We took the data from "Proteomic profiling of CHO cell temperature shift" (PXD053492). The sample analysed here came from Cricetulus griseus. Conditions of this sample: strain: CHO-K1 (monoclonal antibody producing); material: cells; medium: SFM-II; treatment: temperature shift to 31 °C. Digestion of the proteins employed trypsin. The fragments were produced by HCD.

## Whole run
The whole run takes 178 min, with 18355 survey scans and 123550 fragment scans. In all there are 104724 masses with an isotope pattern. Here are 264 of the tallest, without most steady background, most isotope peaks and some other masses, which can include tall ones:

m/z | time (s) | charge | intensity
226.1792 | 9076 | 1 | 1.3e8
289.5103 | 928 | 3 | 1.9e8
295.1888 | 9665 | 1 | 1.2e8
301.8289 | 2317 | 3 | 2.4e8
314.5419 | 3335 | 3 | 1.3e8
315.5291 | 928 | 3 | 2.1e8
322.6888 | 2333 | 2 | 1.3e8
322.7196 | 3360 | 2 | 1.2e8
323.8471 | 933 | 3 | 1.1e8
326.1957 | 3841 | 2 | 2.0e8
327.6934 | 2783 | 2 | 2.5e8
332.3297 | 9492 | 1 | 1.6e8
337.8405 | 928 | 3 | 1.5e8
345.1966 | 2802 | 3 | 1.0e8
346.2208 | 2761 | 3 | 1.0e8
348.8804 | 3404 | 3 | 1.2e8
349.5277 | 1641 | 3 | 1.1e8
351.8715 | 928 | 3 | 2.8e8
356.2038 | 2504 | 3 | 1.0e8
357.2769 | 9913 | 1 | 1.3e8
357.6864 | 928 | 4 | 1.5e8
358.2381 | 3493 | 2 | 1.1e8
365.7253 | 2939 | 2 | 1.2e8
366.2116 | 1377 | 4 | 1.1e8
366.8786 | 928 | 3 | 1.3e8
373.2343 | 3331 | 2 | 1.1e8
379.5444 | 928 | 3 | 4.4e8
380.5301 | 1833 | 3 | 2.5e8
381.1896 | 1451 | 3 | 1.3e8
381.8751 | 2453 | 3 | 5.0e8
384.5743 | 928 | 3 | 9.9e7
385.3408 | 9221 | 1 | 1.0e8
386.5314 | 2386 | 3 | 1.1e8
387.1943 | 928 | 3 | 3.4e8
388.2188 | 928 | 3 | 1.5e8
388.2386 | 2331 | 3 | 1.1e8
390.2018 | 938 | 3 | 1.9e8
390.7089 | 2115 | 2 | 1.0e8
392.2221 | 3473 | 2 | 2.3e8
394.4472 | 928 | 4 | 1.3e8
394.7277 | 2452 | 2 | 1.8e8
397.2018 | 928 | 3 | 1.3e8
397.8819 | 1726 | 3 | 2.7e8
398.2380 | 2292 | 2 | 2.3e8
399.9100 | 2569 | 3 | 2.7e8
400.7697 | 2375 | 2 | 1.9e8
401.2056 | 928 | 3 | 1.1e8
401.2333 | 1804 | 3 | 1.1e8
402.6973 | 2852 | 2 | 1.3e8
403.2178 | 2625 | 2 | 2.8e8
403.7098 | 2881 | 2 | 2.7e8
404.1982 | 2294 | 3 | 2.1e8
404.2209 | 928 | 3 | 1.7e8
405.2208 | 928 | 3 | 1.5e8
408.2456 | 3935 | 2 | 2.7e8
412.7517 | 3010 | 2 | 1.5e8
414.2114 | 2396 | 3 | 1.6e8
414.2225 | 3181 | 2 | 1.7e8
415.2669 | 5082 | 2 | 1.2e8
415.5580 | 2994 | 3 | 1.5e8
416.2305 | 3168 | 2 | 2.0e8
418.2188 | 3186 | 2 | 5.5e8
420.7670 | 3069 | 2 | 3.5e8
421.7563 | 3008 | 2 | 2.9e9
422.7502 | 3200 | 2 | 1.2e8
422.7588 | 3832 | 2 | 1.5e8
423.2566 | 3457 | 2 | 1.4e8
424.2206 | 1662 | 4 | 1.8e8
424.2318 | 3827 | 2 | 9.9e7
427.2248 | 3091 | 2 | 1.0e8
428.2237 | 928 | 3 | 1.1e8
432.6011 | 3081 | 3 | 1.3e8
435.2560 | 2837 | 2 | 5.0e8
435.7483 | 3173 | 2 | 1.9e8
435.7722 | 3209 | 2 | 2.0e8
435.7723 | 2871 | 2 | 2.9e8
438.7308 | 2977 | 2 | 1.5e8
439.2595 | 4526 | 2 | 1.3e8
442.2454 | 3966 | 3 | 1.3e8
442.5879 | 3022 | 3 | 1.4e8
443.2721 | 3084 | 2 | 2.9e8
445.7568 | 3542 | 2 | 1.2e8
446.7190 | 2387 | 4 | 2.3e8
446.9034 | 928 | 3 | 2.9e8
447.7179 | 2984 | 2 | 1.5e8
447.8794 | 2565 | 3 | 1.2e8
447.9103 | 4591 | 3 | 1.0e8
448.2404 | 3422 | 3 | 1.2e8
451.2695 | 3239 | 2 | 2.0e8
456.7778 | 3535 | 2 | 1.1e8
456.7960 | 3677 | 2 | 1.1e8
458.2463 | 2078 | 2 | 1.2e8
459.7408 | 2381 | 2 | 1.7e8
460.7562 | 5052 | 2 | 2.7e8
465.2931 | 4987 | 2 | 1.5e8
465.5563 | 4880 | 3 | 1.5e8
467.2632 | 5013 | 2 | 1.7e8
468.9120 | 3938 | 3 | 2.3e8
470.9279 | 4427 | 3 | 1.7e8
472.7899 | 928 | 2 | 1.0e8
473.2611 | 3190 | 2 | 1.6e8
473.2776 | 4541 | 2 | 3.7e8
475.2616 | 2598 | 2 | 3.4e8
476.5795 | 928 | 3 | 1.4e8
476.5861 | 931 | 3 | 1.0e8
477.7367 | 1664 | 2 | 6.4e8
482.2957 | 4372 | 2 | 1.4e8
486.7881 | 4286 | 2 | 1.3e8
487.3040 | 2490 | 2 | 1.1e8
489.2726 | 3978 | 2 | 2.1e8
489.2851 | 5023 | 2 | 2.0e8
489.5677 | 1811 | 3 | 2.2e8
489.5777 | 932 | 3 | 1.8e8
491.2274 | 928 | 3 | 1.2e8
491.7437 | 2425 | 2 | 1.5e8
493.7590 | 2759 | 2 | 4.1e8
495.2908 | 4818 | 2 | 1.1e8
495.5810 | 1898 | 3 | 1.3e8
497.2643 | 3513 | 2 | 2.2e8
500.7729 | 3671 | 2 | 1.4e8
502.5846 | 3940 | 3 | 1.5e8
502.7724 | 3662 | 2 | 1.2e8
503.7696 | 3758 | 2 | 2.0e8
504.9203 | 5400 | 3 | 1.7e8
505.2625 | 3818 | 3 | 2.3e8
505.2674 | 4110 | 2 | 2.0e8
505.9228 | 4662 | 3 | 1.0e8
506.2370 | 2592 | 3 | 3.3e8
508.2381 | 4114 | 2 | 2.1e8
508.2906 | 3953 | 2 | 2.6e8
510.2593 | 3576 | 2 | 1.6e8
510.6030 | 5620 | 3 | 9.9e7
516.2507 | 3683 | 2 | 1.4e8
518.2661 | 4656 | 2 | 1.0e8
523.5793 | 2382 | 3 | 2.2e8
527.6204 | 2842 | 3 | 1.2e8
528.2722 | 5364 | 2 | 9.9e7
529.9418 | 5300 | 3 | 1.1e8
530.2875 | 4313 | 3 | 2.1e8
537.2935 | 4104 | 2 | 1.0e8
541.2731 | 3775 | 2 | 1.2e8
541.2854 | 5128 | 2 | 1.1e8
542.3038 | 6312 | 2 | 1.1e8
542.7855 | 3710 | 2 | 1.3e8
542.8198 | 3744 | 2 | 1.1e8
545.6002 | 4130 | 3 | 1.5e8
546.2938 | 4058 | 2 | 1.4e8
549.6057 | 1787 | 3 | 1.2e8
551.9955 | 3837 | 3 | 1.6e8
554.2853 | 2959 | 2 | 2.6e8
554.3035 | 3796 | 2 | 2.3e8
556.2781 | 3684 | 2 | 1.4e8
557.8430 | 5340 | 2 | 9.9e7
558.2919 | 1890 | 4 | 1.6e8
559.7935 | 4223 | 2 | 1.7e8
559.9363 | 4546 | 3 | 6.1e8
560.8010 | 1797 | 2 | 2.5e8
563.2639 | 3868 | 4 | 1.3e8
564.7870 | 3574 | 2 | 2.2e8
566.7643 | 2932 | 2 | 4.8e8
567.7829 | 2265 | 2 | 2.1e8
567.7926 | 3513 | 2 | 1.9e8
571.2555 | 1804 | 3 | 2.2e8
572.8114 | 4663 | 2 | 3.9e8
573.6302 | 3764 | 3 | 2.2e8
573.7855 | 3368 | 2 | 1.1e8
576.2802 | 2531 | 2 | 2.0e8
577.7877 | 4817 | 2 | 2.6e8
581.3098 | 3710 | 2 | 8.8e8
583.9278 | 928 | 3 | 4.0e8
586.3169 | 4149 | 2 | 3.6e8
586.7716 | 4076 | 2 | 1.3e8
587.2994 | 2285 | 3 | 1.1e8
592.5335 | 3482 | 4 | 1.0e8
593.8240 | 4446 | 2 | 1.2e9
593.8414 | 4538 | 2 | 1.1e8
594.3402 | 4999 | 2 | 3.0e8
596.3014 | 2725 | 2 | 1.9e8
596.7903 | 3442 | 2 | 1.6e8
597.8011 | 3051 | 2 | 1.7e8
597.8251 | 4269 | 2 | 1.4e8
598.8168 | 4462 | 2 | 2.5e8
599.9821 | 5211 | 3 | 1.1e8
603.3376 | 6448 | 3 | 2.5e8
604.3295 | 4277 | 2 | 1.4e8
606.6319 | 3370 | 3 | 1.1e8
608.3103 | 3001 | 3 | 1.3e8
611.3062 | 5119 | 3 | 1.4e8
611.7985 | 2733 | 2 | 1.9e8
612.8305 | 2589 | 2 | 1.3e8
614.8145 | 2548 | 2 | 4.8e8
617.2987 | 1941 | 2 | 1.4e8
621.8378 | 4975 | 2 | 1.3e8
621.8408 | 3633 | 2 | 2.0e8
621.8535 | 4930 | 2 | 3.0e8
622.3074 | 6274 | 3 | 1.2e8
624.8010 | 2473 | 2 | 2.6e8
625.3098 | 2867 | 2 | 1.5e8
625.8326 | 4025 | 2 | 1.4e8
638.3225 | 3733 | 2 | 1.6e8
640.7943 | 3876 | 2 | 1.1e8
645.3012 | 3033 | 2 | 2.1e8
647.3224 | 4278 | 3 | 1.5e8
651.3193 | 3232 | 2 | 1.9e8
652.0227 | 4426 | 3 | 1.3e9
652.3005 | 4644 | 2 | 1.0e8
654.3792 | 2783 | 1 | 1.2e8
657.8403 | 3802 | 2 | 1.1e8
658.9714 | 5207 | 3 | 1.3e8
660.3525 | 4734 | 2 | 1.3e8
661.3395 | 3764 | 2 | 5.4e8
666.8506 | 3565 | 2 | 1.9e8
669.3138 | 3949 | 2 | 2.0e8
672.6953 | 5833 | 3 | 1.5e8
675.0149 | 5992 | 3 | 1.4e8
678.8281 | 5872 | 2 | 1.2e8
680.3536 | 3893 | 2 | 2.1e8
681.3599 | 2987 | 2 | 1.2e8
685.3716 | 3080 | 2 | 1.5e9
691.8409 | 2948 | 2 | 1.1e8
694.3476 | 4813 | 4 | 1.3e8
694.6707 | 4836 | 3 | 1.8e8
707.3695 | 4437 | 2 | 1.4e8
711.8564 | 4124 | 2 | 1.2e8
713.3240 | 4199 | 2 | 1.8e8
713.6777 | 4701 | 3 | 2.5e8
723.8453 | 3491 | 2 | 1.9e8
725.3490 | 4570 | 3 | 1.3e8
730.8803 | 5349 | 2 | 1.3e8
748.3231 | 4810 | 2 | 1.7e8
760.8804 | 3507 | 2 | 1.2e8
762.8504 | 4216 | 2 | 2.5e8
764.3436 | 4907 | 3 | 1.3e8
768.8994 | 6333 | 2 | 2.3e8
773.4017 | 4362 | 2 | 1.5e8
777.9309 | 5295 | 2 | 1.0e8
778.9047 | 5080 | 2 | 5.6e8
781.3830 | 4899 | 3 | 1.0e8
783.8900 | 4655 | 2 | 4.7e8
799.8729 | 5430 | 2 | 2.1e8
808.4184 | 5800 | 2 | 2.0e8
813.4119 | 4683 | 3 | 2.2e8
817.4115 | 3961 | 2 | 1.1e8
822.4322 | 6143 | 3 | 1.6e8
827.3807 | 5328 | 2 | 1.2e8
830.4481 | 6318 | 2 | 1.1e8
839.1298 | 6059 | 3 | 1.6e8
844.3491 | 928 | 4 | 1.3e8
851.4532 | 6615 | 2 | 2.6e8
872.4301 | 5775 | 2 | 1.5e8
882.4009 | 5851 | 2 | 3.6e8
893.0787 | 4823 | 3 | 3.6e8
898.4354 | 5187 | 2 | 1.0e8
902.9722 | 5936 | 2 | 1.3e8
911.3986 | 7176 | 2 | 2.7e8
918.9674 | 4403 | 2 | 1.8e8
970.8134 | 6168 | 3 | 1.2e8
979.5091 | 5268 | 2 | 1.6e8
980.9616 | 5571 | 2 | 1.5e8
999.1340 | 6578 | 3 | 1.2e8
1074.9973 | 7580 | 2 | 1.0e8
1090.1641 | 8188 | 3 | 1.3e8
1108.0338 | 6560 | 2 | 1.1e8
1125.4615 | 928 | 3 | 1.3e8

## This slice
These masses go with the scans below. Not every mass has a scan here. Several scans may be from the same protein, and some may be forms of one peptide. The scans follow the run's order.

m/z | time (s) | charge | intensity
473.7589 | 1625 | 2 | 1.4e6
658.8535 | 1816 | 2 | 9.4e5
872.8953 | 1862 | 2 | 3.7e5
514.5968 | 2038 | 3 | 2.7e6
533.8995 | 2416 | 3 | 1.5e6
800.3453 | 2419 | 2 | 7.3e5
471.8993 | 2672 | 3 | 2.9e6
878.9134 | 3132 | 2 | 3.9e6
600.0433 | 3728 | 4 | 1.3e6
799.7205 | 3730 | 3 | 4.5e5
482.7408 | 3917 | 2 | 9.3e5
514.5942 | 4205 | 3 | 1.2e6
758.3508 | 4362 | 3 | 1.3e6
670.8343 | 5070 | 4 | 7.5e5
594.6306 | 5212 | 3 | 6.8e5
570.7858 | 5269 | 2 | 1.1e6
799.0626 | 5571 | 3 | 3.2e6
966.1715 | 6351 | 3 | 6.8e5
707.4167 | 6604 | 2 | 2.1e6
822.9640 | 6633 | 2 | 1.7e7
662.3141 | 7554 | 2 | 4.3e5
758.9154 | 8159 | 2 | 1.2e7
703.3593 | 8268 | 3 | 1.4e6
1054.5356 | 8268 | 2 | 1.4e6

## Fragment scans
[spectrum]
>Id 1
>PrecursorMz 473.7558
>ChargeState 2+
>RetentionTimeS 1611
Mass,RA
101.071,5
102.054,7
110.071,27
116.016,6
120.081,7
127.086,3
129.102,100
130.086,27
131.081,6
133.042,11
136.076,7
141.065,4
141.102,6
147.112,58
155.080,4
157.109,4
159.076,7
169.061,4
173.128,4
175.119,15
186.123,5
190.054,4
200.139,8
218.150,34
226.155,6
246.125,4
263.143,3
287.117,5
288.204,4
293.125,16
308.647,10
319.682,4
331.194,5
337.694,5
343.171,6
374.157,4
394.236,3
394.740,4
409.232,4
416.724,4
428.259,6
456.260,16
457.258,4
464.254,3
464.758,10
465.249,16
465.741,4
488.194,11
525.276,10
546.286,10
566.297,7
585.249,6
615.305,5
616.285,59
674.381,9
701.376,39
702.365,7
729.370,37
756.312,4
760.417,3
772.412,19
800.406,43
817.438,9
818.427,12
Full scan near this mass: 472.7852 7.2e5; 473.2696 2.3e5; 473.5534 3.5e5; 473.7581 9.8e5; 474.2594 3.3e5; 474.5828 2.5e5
First choice: RGELC(+57.02)IAK
Posterior probability: 90%
From: Staphylococcal nuclease domain-containing protein (Snd1, A0A9J7JA06)
Fragment ions: 147.112: y1, 218.150: y2, 343.171: b3, 456.260: b4, 616.285: b5, 308.647: b5^2, 729.370: b6, 800.406: b7, 129.102: y1-H2O, 130.086: y1-NH3, 200.139: y2-H2O, 428.259: a4, 701.376: a6, 772.412: a7, 464.758: precursor-H2O^2, 465.249: precursor-NH3^2, 102.054: E immonium, 133.042: C(cam) immonium

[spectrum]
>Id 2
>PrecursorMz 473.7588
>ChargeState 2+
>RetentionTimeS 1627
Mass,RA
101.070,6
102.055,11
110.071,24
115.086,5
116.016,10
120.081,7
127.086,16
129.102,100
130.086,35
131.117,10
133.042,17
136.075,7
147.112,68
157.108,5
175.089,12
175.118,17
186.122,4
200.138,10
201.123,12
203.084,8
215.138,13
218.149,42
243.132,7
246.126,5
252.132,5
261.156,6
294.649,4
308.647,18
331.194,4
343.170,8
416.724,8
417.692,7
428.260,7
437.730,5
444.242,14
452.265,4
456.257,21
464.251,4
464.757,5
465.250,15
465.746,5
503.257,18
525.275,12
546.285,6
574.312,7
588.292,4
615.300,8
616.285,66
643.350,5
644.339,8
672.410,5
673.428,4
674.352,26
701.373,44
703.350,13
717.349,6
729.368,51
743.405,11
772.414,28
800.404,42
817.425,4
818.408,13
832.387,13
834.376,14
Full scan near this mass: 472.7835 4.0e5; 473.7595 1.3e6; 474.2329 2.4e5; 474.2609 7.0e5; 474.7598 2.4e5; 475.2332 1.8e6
The same precursor as scan 1 and at about the same time. The peaks in common include that scan's b3, b4, b5, b5^2, b6, b7, y1 and y2.
First choice: RGELC(+57.02)IAK
Posterior probability: 95%
From: Staphylococcal nuclease domain-containing protein (Snd1, A0A9J7JA06)
Fragment ions: 147.112: y1, 218.149: y2, 343.170: b3, 456.257: b4, 616.285: b5, 308.647: b5^2, 729.368: b6, 800.404: b7, 129.102: y1-H2O, 130.086: y1-NH3, 200.138: y2-H2O, 201.123: y2-NH3, 428.260: a4, 588.292: a5, 701.373: a6, 772.414: a7, 464.757: precursor-H2O^2, 465.250: precursor-NH3^2, 215.138: int EL-CO, 243.132: int EL, 102.055: E immonium, 133.042: C(cam) immonium

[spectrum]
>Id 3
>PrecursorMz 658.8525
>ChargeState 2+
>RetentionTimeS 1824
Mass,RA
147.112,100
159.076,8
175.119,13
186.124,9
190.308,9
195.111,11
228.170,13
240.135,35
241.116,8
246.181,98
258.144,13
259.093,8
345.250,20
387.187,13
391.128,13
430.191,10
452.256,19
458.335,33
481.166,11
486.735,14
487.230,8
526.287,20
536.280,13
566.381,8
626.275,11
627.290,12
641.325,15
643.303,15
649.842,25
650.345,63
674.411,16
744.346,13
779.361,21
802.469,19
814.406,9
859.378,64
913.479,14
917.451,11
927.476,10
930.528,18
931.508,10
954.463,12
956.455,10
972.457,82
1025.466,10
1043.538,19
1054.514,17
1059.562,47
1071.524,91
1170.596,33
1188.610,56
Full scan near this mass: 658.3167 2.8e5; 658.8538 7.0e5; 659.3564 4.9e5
First choice: KEEQQTDLVVK
Posterior probability: 99%
From: HIRA-interacting protein 3 (Hirip3, G3I4I2)
Fragment ions: 147.112: y1, 246.181: y2, 345.250: y3, 458.335: y4, 674.411: y6, 802.469: y7, 930.528: y8, 1059.562: y9, 1188.610: y10, 258.144: b2, 387.187: b3, 643.303: b5, 744.346: b6, 859.378: b7, 430.191: b7^2, 972.457: b8, 486.735: b8^2, 1071.524: b9, 536.280: b9^2, 1170.596: b10, 228.170: y2-H2O, 240.135: b2-H2O, 241.116: b2-NH3, 626.275: b5-NH3, 954.463: b8-H2O, 1054.514: b9-NH3, 1043.538: a9, 649.842: precursor-H2O^2, 650.345: precursor-NH3^2, 259.093: int EE

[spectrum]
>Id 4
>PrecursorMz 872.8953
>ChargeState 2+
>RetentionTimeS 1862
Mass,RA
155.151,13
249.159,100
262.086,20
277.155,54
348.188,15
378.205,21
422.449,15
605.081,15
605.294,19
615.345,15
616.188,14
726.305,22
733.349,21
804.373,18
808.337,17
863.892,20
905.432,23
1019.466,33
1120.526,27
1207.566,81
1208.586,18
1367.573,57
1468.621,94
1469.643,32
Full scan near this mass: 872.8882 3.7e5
First choice: YITC(+57.02)STNTAQQESNK
Posterior probability: 99%
From: Disks large-associated protein 5 (Dlgap5, A0A9J7ET83)
Fragment ions: 348.188: y3, 605.294: y5, 733.349: y6, 804.373: y7, 905.432: y8, 1019.466: y9, 1120.526: y10, 1207.566: y11, 1367.573: y12, 1468.621: y13, 277.155: b2, 378.205: b3, 726.305: b6, 249.159: a2, 863.892: precursor-H2O^2, 262.086: int TC(+57.02)

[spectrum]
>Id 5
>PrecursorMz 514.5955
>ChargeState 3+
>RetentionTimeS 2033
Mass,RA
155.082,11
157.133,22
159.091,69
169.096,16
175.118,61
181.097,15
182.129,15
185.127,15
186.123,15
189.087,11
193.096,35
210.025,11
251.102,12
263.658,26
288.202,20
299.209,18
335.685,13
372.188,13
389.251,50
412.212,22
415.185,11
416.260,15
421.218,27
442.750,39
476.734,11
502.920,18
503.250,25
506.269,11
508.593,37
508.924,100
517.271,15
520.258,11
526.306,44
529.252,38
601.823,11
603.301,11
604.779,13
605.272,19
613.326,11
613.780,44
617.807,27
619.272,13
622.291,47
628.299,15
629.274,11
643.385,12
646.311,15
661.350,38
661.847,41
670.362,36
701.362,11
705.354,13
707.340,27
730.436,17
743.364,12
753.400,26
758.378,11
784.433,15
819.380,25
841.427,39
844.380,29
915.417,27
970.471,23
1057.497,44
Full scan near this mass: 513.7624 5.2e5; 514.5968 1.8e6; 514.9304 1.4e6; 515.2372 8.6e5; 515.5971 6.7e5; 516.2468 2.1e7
First choice: KGIWSEGNGSHTIR
Posterior probability: 99%
From: Staphylococcal nuclease domain-containing protein (Snd1, A0A9J7JA06)
Fragment ions: 175.118: y1, 288.202: y2, 389.251: y3, 526.306: y4, 263.658: y4^2, 670.362: y6, 335.685: y6^2, 841.427: y8, 421.218: y8^2, 970.471: y9, 1057.497: y10, 529.252: y10^2, 622.291: y11^2, 707.340: y13^2, 186.123: b2, 299.209: b3, 701.362: b6, 758.378: b7, 412.212: y8-H2O^2, 476.734: y9-H2O^2, 520.258: y10-H2O^2, 613.780: y11-NH3^2, 169.096: b2-NH3, 619.272: b12-NH3^2, 508.593: precursor-H2O^3, 508.924: precursor-NH3^3, 159.091: W immonium

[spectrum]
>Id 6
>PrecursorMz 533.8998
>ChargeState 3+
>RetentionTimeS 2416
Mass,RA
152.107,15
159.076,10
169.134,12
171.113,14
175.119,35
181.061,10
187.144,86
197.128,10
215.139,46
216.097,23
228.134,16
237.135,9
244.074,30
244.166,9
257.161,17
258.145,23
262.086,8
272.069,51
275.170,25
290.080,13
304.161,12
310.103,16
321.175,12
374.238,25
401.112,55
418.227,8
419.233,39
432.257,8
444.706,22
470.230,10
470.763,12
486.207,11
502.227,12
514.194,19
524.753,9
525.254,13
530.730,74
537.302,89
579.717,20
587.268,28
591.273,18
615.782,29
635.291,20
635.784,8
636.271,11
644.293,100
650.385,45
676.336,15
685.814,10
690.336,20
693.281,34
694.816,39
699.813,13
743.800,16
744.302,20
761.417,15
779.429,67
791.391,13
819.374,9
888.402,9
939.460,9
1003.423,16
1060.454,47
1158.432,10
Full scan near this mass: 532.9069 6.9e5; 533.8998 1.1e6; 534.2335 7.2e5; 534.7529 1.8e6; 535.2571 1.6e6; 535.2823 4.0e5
First choice: LTGGLGDS(+79.97)EEEKER
Posterior probability: 99%
From: HIRA-interacting protein 3 (Hirip3, G3I4I2)
Fragment ions: 175.119: y1, 304.161: y2, 432.257: y3, 690.336: y5, 819.374: y6, 1158.432: y9, 579.717: y9^2, 636.271: y10^2, 693.281: y12^2, 743.800: y13^2, 215.139: b2, 888.402: y7-H3PO4, 444.706: y7-H3PO4^2, 1003.423: y8-H3PO4, 502.227: y8-H3PO4^2, 1060.454: y9-H3PO4, 530.730: y9-H3PO4^2, 587.268: y10-H3PO4^2, 615.782: y11-H3PO4^2, 644.293: y12-H3PO4^2, 694.816: y13-H3PO4^2, 197.128: b2-H2O, 187.144: a2, 244.166: a3, 159.076: int TG, 171.113: int GL, 216.097: int TGG, 228.134: int GGL, 258.145: int EK, 744.302: y13^2 isotope

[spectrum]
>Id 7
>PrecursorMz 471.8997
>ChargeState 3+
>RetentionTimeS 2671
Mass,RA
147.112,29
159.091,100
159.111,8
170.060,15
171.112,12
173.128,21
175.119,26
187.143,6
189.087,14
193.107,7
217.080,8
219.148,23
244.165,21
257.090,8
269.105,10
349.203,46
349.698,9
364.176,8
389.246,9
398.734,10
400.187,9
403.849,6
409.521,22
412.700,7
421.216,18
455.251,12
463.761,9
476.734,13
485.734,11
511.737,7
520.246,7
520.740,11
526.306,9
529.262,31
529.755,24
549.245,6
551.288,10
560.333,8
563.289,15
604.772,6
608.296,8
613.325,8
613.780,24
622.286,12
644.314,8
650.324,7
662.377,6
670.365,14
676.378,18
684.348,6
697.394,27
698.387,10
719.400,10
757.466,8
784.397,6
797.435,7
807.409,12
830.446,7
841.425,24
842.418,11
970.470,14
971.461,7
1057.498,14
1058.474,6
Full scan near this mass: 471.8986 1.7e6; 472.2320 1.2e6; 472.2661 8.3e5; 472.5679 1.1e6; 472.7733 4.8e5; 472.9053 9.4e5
Against scan 5, the neutral mass is about 128.09 Da lighter. The peaks in common include that scan's y4, y6, y8, y8^2, y9, y10, y10^2 and y11^2.
First choice: GIWSEGNGSHTIR
Posterior probability: 99%
From: Staphylococcal nuclease domain-containing protein (Snd1, A0A9J7JA06)
Fragment ions: 175.119: y1, 389.246: y3, 526.306: y4, 670.365: y6, 784.397: y7, 841.425: y8, 421.216: y8^2, 970.470: y9, 485.734: y9^2, 1057.498: y10, 529.262: y10^2, 622.286: y11^2, 171.112: b2, 412.700: y8-NH3^2, 476.734: y9-H2O^2, 520.246: y10-H2O^2, 520.740: y10-NH3^2, 613.780: y11-NH3^2, 159.091: W immonium

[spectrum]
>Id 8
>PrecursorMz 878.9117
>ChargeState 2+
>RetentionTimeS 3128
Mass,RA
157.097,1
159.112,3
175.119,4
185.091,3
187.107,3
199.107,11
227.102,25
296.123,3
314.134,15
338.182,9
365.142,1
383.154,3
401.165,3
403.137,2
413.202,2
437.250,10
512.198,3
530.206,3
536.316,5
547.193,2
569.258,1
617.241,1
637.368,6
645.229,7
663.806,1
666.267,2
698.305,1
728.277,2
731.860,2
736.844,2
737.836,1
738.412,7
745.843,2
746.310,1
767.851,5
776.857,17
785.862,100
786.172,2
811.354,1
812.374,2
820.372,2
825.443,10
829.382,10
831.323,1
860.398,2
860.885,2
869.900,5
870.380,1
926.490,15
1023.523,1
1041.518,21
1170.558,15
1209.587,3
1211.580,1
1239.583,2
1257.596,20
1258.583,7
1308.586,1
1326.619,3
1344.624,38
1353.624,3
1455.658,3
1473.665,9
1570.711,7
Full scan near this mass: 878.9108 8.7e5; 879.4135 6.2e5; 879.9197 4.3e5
First choice: VSPESSEDTSTTVVYR
Posterior probability: 99%
From: glutaminase (A0A8C2M5D0)
Fragment ions: 175.119: y1, 338.182: y2, 437.250: y3, 536.316: y4, 637.368: y5, 738.412: y6, 825.443: y7, 926.490: y8, 1041.518: y9, 1170.558: y10, 1257.596: y11, 1344.624: y12, 1473.665: y13, 1570.711: y14, 785.862: y14^2, 829.382: y15^2, 187.107: b2, 413.202: b4, 1239.583: y11-H2O, 1326.619: y12-H2O, 663.806: y12-H2O^2, 1455.658: y13-H2O, 776.857: y14-H2O^2, 820.372: y15-H2O^2, 569.258: b6-H2O, 159.112: a2, 869.900: precursor-H2O^2, 157.097: int SP-CO, 185.091: int SP, 199.107: int PE-CO, 227.102: int PE, 296.123: int SPE-H2O, 314.134: int SPE, 401.165: int SPES, 530.206: int PESSE

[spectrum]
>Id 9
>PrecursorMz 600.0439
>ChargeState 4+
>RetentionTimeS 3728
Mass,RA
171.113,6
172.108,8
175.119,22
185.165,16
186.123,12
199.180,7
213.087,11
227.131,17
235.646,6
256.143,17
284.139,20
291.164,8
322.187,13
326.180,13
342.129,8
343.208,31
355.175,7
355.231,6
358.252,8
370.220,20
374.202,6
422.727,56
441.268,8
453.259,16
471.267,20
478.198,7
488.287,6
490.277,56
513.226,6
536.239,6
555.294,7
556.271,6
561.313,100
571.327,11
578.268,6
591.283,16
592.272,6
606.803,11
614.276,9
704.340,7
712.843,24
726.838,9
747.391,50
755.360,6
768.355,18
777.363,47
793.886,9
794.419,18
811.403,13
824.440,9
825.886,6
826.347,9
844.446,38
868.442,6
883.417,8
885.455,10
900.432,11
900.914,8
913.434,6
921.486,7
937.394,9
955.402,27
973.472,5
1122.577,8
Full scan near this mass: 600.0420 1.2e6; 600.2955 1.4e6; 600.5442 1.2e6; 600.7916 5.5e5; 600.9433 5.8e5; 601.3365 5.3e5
First choice: RAAATQPDGKDTPDEPWAFPAR
Posterior probability: 99%
From: Staphylococcal nuclease domain-containing protein (Snd1, A0A9J7JA06)
Fragment ions: 175.119: y1, 343.208: y3, 172.108: y3^2, 490.277: y4, 561.313: y5, 747.391: y6, 374.202: y6^2, 844.446: y7, 422.727: y7^2, 973.472: y8, 793.886: y14^2, 370.220: b4, 471.267: b5, 811.403: b8, 868.442: b9, 556.271: b11^2, 606.803: b12^2, 712.843: b14^2, 777.363: b15^2, 825.886: b16^2, 326.180: y3-NH3, 536.239: y9-NH3^2, 453.259: b5-H2O, 227.131: b5-H2O^2, 291.164: b6-H2O^2, 704.340: b14-NH3^2, 768.355: b15-H2O^2, 186.123: int GK, 213.087: int PD, 256.143: int PW-CO, 284.139: int PW, 342.129: int PDE, 355.175: int PWA, 614.276: int PDGKDT

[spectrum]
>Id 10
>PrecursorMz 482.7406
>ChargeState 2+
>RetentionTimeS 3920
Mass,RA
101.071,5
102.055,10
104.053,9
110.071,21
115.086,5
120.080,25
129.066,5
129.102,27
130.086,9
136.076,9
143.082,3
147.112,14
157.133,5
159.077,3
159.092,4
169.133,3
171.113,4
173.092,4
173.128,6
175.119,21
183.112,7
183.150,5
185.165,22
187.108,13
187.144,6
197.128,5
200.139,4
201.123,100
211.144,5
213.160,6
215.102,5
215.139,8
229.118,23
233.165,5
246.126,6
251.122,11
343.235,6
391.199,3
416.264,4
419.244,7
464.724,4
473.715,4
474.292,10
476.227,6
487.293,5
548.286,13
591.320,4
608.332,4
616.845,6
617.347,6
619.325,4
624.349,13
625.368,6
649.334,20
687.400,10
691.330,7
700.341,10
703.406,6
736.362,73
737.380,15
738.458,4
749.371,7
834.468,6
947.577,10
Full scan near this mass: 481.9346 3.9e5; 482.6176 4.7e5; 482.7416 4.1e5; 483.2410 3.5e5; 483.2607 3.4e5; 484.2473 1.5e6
First choice: DLSTEMIR
Posterior probability: 98%
From: Disks large-associated protein 5 (Dlgap5, A0A9J7ET83)
Fragment ions: 175.119: y1, 419.244: y3, 548.286: y4, 649.334: y5, 736.362: y6, 229.118: b2, 201.123: a2, 102.055: E immonium, 104.053: M immonium

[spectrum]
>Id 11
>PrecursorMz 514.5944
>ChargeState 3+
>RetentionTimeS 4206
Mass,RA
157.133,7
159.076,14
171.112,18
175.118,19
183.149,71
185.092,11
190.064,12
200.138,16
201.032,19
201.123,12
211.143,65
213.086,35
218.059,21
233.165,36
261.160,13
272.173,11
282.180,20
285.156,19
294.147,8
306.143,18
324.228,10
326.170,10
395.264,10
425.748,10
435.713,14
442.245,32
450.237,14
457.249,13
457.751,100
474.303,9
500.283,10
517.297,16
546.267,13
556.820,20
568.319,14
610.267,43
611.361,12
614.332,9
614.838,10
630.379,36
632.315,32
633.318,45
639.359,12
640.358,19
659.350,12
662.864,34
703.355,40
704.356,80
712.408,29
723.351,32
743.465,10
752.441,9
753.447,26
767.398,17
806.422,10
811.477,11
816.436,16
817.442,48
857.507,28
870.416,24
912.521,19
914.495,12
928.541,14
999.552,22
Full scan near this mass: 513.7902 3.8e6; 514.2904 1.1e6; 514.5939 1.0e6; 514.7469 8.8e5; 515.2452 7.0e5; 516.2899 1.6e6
First choice: GC(+57.02)PDLSTVTHSIVR
Posterior probability: 99%
From: HIRA-interacting protein 3 (Hirip3, G3I4I2)
Fragment ions: 175.118: y1, 474.303: y4, 611.361: y5, 712.408: y6, 811.477: y7, 912.521: y8, 999.552: y9, 500.283: y9^2, 556.820: y10^2, 614.332: y11^2, 662.864: y12^2, 442.245: y12^3, 218.059: b2, 190.064: a2, 614.838: y11^2 isotope
Probable co-eluting peptide: VANIIAEVAK, charge 2, m/z 514.31; its peaks: 171.112: b2, 285.156: b3, 517.297: y5, 630.379: y6, 743.465: y7, 857.507: y8, 928.541: y9

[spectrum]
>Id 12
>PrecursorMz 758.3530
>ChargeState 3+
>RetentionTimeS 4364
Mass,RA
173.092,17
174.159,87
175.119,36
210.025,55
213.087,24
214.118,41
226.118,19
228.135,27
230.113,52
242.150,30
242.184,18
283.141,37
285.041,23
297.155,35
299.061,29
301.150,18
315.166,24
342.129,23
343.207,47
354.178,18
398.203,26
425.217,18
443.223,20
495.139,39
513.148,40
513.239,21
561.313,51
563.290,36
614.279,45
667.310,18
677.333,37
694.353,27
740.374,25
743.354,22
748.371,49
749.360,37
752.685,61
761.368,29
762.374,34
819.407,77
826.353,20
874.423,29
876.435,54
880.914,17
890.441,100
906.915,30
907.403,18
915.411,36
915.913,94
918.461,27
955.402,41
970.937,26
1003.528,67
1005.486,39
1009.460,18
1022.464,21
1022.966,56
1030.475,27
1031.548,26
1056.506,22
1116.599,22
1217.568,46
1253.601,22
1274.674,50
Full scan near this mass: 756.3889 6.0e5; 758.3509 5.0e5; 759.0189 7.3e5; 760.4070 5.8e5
First choice: AAATQPDGKDTPDEPW(+31.99)AFPAR
Posterior probability: 40%
From: Staphylococcal nuclease domain-containing protein (Snd1, A0A9J7JA06), if the peptide is right
Fragment ions: 175.119: y1, 343.207: y3, 561.313: y5, 876.435: y7, 1005.486: y8, 1217.568: y10, 915.913: y16^2, 1030.475: y18^2, 214.118: b3, 315.166: b4, 443.223: b5, 1056.506: b11, 906.915: y16-H2O^2, 907.403: y16-NH3^2, 970.937: y17-H2O^2, 297.155: b4-H2O, 425.217: b5-H2O, 752.685: precursor-NH3^3, 283.141: int ATQ-H2O, 301.150: int ATQ, 342.129: int PDE, 398.203: int ATQP, 614.279: int PDGKDT

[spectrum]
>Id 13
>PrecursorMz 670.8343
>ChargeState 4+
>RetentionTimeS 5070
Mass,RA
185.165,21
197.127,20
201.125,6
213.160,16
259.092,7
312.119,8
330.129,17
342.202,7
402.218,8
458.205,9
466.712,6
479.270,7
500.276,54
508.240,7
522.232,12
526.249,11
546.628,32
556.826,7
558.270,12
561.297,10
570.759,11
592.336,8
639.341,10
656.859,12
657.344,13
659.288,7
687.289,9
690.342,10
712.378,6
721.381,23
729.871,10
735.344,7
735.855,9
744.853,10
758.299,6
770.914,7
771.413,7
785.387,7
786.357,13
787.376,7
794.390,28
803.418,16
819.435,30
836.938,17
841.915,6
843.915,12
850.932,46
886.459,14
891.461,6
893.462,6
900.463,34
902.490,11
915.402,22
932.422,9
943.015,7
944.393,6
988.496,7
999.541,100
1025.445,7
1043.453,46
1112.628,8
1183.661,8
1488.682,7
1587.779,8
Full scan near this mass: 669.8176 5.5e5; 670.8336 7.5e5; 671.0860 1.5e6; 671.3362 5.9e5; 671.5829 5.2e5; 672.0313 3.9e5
First choice: VWAHYEEQPVEEALPVLEEKER
Posterior probability: 99%
From: Staphylococcal nuclease domain-containing protein (Snd1, A0A9J7JA06)
Fragment ions: 561.297: y4, 690.342: y5, 803.418: y6, 402.218: y6^2, 902.490: y7, 999.541: y8, 500.276: y8^2, 1112.628: y9, 556.826: y9^2, 1183.661: y10, 592.336: y10^2, 656.859: y11^2, 721.381: y12^2, 770.914: y13^2, 819.435: y14^2, 546.628: y14^3, 786.357: b6, 915.402: b7, 458.205: b7^2, 1043.453: b8, 522.232: b8^2, 570.759: b9^2, 712.378: y12-H2O^2, 1025.445: b8-H2O, 185.165: int VL-CO, 197.127: int PV, 213.160: int VL, 259.092: int EE, 312.119: int EEA-H2O, 330.129: int EEA, 342.202: int VLE, 526.249: int PVEEA, 771.413: y13^2 isotope

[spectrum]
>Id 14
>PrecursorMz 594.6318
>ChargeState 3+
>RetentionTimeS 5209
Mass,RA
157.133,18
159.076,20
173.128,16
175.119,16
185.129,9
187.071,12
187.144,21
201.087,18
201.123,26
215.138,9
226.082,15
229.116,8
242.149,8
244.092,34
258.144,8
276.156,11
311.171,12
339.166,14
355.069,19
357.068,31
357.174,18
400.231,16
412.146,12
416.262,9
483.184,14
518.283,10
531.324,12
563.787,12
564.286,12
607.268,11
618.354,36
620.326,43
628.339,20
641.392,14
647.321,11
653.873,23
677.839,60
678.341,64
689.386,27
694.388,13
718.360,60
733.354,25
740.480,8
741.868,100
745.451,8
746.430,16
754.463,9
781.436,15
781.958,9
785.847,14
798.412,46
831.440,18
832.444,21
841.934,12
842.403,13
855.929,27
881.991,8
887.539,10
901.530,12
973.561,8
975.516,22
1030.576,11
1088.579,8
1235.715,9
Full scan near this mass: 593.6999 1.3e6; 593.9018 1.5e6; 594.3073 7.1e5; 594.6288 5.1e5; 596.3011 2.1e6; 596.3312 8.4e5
First choice: ADIQDIFYREDQIR
Posterior probability: 99%
From: Small ribosomal subunit protein mS23 (Mrps23, G3H1E0)
Fragment ions: 175.119: y1, 416.262: y3, 563.787: y8^2, 620.326: y9^2, 677.839: y10^2, 741.868: y11^2, 798.412: y12^2, 855.929: y13^2, 187.071: b2, 733.354: y11-NH3^2, 159.076: a2, 564.286: y8^2 isotope, 678.341: y10^2 isotope
Probable co-eluting peptide: ENLIAELEEK, charge 2, m/z 594.31; its peaks: 244.092: b2, 276.156: y2, 357.174: b3, 518.283: y4, 647.321: y5, 718.360: y6, 831.440: y7

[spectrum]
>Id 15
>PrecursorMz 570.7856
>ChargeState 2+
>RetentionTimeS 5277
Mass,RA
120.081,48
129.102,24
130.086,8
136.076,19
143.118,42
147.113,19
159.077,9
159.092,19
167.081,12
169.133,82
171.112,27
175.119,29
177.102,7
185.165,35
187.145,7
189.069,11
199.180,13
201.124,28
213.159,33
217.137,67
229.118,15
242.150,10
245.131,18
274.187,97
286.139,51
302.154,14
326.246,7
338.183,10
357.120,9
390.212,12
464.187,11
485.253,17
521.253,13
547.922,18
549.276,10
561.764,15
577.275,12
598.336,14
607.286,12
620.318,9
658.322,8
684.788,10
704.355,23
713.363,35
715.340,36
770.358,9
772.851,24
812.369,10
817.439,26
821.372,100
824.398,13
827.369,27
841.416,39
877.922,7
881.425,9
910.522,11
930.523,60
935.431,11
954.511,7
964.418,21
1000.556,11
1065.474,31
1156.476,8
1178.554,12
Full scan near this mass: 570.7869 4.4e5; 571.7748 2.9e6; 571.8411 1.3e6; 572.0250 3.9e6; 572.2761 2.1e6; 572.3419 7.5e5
First choice: ADIQDIFYR
Posterior probability: 99%
From: Small ribosomal subunit protein mS23 (Mrps23, G3H1E0)
Fragment ions: 175.119: y1, 338.183: y2, 485.253: y3, 598.336: y4, 713.363: y5, 841.416: y6, 954.511: y7, 824.398: y6-NH3, 159.077: a2, 120.081: F immonium, 136.076: Y immonium
Probable co-eluting peptide: IMGLDLPDGGHLTHGYMSDVR, charge 4, m/z 571.77; its peaks: 245.131: b2, 274.187: y2, 302.154: b3, 607.286: y5, 827.369: y7, 1065.474: y9

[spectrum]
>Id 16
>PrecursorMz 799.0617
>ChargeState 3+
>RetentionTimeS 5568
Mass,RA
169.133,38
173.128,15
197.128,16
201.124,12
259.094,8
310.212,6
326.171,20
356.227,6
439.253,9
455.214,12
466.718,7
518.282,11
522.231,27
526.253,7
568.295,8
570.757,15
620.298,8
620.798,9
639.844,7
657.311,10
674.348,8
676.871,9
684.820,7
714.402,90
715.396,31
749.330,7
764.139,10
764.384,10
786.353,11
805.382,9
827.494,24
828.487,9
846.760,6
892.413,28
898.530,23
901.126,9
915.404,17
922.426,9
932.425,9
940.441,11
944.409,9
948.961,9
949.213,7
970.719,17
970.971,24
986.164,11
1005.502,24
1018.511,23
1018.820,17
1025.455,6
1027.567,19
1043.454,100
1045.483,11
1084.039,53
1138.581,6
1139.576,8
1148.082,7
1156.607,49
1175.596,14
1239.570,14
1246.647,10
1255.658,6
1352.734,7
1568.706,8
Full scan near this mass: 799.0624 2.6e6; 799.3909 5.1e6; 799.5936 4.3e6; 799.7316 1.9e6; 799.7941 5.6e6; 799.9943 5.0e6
Compared with scan 13, the neutral mass is about 285.14 Da lighter. Recurring here: that scan's b6, b7, b8, b8^2 and b9^2. Shifted by that mass, divided by the ion's charge: that scan's y6 to 518.282 (y4 here), y8 to 714.402 (y6 here), y9 to 827.494 (y7 here), y10 to 898.530 (y8 here), y14^2 to 676.871 (y12^2 here).
First choice: VWAHYEEQPVEEALPVLEEK
Posterior probability: 99%
From: Staphylococcal nuclease domain-containing protein (Snd1, A0A9J7JA06)
Fragment ions: 518.282: y4, 714.402: y6, 827.494: y7, 898.530: y8, 1027.567: y9, 1156.607: y10, 1255.658: y11, 1352.734: y12, 676.871: y12^2, 657.311: b5, 786.353: b6, 915.404: b7, 1043.454: b8, 522.231: b8^2, 570.757: b9^2, 1239.570: b10, 620.298: b10^2, 684.820: b11^2, 749.330: b12^2, 1568.706: b13, 1138.581: y10-H2O, 1139.576: y10-NH3, 1025.455: b8-H2O, 169.133: int PV-CO, 197.128: int PV, 259.094: int EE, 310.212: int LPV, 326.171: int PVE, 439.253: int PVLE, 455.214: int PVEE, 526.253: int PVEEA, 568.295: int PVLEE, 620.798: b10^2 isotope

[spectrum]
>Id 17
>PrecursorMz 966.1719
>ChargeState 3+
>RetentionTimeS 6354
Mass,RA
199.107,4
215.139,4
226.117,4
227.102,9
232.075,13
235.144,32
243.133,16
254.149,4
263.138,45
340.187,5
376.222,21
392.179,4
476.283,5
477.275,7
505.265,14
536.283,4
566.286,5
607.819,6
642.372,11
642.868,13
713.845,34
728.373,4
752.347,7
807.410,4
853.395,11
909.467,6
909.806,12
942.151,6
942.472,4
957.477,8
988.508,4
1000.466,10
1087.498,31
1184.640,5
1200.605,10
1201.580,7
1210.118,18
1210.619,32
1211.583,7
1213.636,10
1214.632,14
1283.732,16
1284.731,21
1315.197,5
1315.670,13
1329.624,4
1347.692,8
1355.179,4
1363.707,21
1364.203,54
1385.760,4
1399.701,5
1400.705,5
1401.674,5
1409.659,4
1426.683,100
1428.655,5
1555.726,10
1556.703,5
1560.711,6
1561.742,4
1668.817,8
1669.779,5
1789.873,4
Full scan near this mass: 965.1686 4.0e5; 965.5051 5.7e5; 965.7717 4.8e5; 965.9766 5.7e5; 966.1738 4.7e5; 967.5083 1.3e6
First choice: none found
Seems to contain ions of: YVLEPEISFTADNSFAK, charge 2, m/z 965.97; its peaks: 263.138: b2, 376.222: b3, 505.265: b4, 1087.498: y10, 1329.624: y12, 1426.683: y13, 1555.726: y14, 1668.817: y15

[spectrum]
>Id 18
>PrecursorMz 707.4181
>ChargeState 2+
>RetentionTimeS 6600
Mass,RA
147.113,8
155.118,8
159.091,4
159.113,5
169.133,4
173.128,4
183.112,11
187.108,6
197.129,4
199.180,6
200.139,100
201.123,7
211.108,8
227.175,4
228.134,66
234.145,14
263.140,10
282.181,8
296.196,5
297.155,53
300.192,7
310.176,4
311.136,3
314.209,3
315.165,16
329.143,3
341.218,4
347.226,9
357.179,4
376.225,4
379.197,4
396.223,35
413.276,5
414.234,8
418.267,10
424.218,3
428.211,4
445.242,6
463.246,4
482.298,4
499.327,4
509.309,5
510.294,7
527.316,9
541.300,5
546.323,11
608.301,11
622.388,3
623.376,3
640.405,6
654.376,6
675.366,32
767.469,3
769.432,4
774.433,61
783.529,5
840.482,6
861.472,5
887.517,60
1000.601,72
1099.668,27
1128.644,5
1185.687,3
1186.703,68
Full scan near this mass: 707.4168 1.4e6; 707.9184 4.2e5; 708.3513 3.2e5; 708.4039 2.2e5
First choice: NLSVLLVEQALSK
Posterior probability: 99%
From: Staphylococcal nuclease domain-containing protein (Snd1, A0A9J7JA06)
Fragment ions: 147.113: y1, 234.145: y2, 347.226: y3, 418.267: y4, 546.323: y5, 675.366: y6, 774.433: y7, 887.517: y8, 1000.601: y9, 1099.668: y10, 1186.703: y11, 228.134: b2, 315.165: b3, 414.234: b4, 527.316: b5, 640.405: b6, 211.108: b2-NH3, 297.155: b3-H2O, 396.223: b4-H2O, 509.309: b5-H2O, 510.294: b5-NH3, 622.388: b6-H2O, 623.376: b6-NH3, 200.139: a2, 159.113: int SV-CO, 173.128: int LS-CO, 183.112: int LS-H2O, 187.108: int SV, 199.180: int LL-CO, 201.123: int LS, 227.175: int LL, 282.181: int LSV-H2O, 300.192: int LSV, 311.136: int EQA-H2O, 329.143: int EQA, 357.179: int VEQ, 413.276: int LSVL, 428.211: int VEQA

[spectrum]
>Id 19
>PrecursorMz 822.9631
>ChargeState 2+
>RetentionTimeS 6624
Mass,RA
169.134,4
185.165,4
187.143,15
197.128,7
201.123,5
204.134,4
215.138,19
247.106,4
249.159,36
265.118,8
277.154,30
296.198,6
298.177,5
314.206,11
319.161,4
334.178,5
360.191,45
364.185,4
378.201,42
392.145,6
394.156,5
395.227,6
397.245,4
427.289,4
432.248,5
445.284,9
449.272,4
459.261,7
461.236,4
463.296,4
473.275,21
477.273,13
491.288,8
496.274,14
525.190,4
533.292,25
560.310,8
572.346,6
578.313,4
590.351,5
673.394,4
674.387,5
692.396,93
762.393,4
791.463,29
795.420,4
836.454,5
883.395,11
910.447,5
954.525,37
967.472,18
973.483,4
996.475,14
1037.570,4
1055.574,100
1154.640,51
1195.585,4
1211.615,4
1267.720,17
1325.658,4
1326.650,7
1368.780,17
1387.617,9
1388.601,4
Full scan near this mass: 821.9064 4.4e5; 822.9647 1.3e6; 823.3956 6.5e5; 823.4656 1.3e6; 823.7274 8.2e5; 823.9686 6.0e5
First choice: LYTLVTYVPVTTFK
Posterior probability: 99%
From: Large ribosomal subunit protein eL31 (Rpl31, G3HHK3)
Fragment ions: 395.227: y3, 496.274: y4, 692.396: y6, 791.463: y7, 954.525: y8, 1055.574: y9, 1154.640: y10, 1267.720: y11, 1368.780: y12, 277.154: b2, 378.201: b3, 491.288: b4, 590.351: b5, 578.313: y5-NH3, 674.387: y6-H2O, 1037.570: y9-H2O, 360.191: b3-H2O, 473.275: b4-H2O, 572.346: b5-H2O, 673.394: b6-H2O, 836.454: b7-H2O, 249.159: a2, 169.134: int VP-CO, 187.143: int TL-CO, 197.128: int VP, 201.123: int VT, 215.138: int TL, 247.106: int YT-H2O, 265.118: int YT, 296.198: int VPV, 298.177: int PVT, 314.206: int TLV, 364.185: int VTY, 397.245: int VPVT, 459.261: int YVPV, 461.236: int TYVP

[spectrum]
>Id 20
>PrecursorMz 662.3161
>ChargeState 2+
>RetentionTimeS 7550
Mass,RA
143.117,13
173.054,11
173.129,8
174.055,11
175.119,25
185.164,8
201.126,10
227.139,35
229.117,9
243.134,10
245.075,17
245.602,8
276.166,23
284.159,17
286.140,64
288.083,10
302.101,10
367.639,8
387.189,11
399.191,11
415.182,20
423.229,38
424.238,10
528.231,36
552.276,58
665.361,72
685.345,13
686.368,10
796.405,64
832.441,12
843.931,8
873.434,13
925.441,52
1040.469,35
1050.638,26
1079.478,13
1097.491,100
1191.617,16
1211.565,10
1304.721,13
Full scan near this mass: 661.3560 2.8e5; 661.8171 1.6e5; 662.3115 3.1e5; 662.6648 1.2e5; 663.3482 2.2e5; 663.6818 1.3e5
First choice: (+42.01)-ALGDEMLEFTR
Posterior probability: 99%
From: HIRA-interacting protein 3 (Hirip3, G3I4I2)
Fragment ions: 175.119: y1, 276.166: y2, 423.229: y3, 552.276: y4, 665.361: y5, 796.405: y6, 925.441: y7, 1040.469: y8, 1097.491: y9, 227.139: b2, 284.159: b3, 399.191: b4, 528.231: b5, 1079.478: y9-H2O, 173.054: int GD, 243.134: int LE, 245.075: int DE, 286.140: int LGD, 302.101: int GDE, 415.182: int LGDE

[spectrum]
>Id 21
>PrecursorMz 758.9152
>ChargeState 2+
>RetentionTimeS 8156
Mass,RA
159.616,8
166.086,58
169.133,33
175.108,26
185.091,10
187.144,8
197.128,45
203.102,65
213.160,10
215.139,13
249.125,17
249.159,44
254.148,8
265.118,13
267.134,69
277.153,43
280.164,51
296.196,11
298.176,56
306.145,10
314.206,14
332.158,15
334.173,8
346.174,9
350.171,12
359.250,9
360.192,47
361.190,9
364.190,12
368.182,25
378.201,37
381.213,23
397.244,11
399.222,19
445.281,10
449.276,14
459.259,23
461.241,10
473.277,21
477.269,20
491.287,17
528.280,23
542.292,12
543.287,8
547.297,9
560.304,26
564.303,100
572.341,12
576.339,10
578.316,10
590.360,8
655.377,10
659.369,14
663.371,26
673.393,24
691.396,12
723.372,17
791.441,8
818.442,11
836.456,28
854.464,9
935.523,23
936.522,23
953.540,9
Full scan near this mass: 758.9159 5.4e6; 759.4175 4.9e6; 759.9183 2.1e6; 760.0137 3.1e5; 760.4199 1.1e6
Against scan 19, the neutral mass is about 128.10 Da lighter. The peaks in common include scan 19's b2, b3, b4 and b5. Moved by the same mass: scan 19's y3 to 267.134 (y2 here), y4 to 368.182 (y3 here), y6 to 564.303 (y5 here), y7 to 663.371 (y6 here).
First choice: LYTLVTYVPVTTF
Posterior probability: 99%
From: Large ribosomal subunit protein eL31 (Rpl31, G3HHK3)
Fragment ions: 166.086: y1, 267.134: y2, 368.182: y3, 564.303: y5, 663.371: y6, 277.153: b2, 378.201: b3, 491.287: b4, 590.360: b5, 691.396: b6, 854.464: b7, 953.540: b8, 249.125: y2-H2O, 350.171: y3-H2O, 360.192: b3-H2O, 473.277: b4-H2O, 572.341: b5-H2O, 673.393: b6-H2O, 836.456: b7-H2O, 935.523: b8-H2O, 249.159: a2, 169.133: int VP-CO, 175.108: int TT-CO, 185.091: int TT-H2O, 187.144: int TL-CO, 197.128: int VP, 203.102: int TT, 213.160: int LV, 215.139: int TL, 265.118: int YT, 280.164: int PVT-H2O, 296.196: int VPV, 298.176: int PVT, 314.206: int TLV, 397.244: int VPVT, 399.222: int PVTT, 459.259: int YVPV, 461.241: int TYVP, 477.269: int YTLV, 936.522: b8-H2O isotope

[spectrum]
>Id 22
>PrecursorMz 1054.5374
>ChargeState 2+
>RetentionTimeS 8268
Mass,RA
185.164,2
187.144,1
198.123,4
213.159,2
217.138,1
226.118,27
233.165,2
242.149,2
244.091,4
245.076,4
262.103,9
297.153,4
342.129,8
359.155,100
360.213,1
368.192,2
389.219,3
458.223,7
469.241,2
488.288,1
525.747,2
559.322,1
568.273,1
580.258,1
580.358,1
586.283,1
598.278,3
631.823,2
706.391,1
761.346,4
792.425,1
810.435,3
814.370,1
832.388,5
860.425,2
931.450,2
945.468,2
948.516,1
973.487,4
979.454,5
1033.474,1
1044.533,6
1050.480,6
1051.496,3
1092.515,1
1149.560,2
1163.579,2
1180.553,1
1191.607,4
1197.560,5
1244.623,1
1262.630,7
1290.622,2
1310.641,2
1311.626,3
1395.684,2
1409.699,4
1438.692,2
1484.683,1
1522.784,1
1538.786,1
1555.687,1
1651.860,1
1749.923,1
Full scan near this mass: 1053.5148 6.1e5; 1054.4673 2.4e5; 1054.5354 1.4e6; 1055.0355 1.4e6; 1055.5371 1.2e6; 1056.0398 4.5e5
First choice: VLPAQATEYAFAFIQVPQD
Posterior probability: 99%
From: Staphylococcal nuclease domain-containing protein (Snd1, A0A9J7JA06)
Fragment ions: 262.103: y2, 359.155: y3, 458.223: y4, 586.283: y5, 213.159: b2, 810.435: b8, 973.487: b9, 1044.533: b10, 1191.607: b11, 1262.630: b12, 1409.699: b13, 1522.784: b14, 1749.923: b16, 244.091: y2-H2O, 245.076: y2-NH3, 342.129: y3-NH3, 568.273: y5-H2O, 792.425: b8-H2O, 1244.623: b12-H2O, 185.164: a2, 198.123: int PQ-CO, 226.118: int PQ, 242.149: int IQ, 297.153: int PAQ, 368.192: int PAQA, 389.219: int FIQ, 469.241: int PAQAT, 488.288: int FIQV, 598.278: int PAQATE

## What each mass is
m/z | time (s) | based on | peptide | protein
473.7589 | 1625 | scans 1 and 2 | RGELC(+57.02)IAK | Snd1
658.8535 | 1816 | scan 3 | KEEQQTDLVVK | Hirip3
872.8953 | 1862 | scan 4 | YITC(+57.02)STNTAQQESNK | Dlgap5
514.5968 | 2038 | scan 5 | KGIWSEGNGSHTIR | Snd1
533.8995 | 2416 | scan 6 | LTGGLGDS(+79.97)EEEKER | Hirip3
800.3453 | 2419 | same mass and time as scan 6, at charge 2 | LTGGLGDS(+79.97)EEEKER | Hirip3
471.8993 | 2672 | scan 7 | GIWSEGNGSHTIR | Snd1
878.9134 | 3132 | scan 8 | VSPESSEDTSTTVVYR | glutaminase (A0A8C2M5D0)
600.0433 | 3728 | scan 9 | RAAATQPDGKDTPDEPWAFPAR | Snd1
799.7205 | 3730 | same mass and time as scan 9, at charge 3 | RAAATQPDGKDTPDEPWAFPAR | Snd1
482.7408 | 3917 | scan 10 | DLSTEMIR | Dlgap5
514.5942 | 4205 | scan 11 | GC(+57.02)PDLSTVTHSIVR | Hirip3
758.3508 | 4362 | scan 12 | AAATQPDGKDTPDEPW(+31.99)AFPAR (only a guess) | Snd1, if the peptide is right
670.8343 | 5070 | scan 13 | VWAHYEEQPVEEALPVLEEKER | Snd1
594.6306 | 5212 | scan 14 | ADIQDIFYREDQIR | Mrps23
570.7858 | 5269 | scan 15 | ADIQDIFYR | Mrps23
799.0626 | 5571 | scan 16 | VWAHYEEQPVEEALPVLEEK | Snd1
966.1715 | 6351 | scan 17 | unlabelled | -
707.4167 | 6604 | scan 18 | NLSVLLVEQALSK | Snd1
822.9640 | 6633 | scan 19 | LYTLVTYVPVTTFK | Rpl31
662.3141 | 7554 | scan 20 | (+42.01)-ALGDEMLEFTR | Hirip3
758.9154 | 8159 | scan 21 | LYTLVTYVPVTTF | Rpl31
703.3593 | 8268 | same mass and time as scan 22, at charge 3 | VLPAQATEYAFAFIQVPQD | Snd1
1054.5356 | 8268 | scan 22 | VLPAQATEYAFAFIQVPQD | Snd1

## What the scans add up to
- Scans 1, 2, 5, 7, 9, 13, 16, 18 and 22: 8 peptides of Staphylococcal nuclease domain-containing protein (Snd1, A0A9J7JA06). These scans cover residues 62-83, 161-174, 617-629, 657-678, 732-739 and 799-817 of its 921 residues. Scan 12 may belong here too.
- Scans 3, 6, 11 and 20: 4 peptides of HIRA-interacting protein 3 (Hirip3, G3I4I2). These scans cover residues 2-12, 17-30, 137-147 and 276-289 of its 546 residues.
- Scans 4 and 10: 2 peptides of Disks large-associated protein 5 (Dlgap5, A0A9J7ET83). These scans cover residues 13-20 and 363-377 of its 842 residues.
- Scans 14 and 15: 2 peptides of Small ribosomal subunit protein mS23 (Mrps23, G3H1E0). These scans cover residues 58-71 of its 182 residues.
- Scans 19 and 21: 2 peptides of Large ribosomal subunit protein eL31 (Rpl31, G3HHK3). These scans cover residues 102-115 of its 125 residues.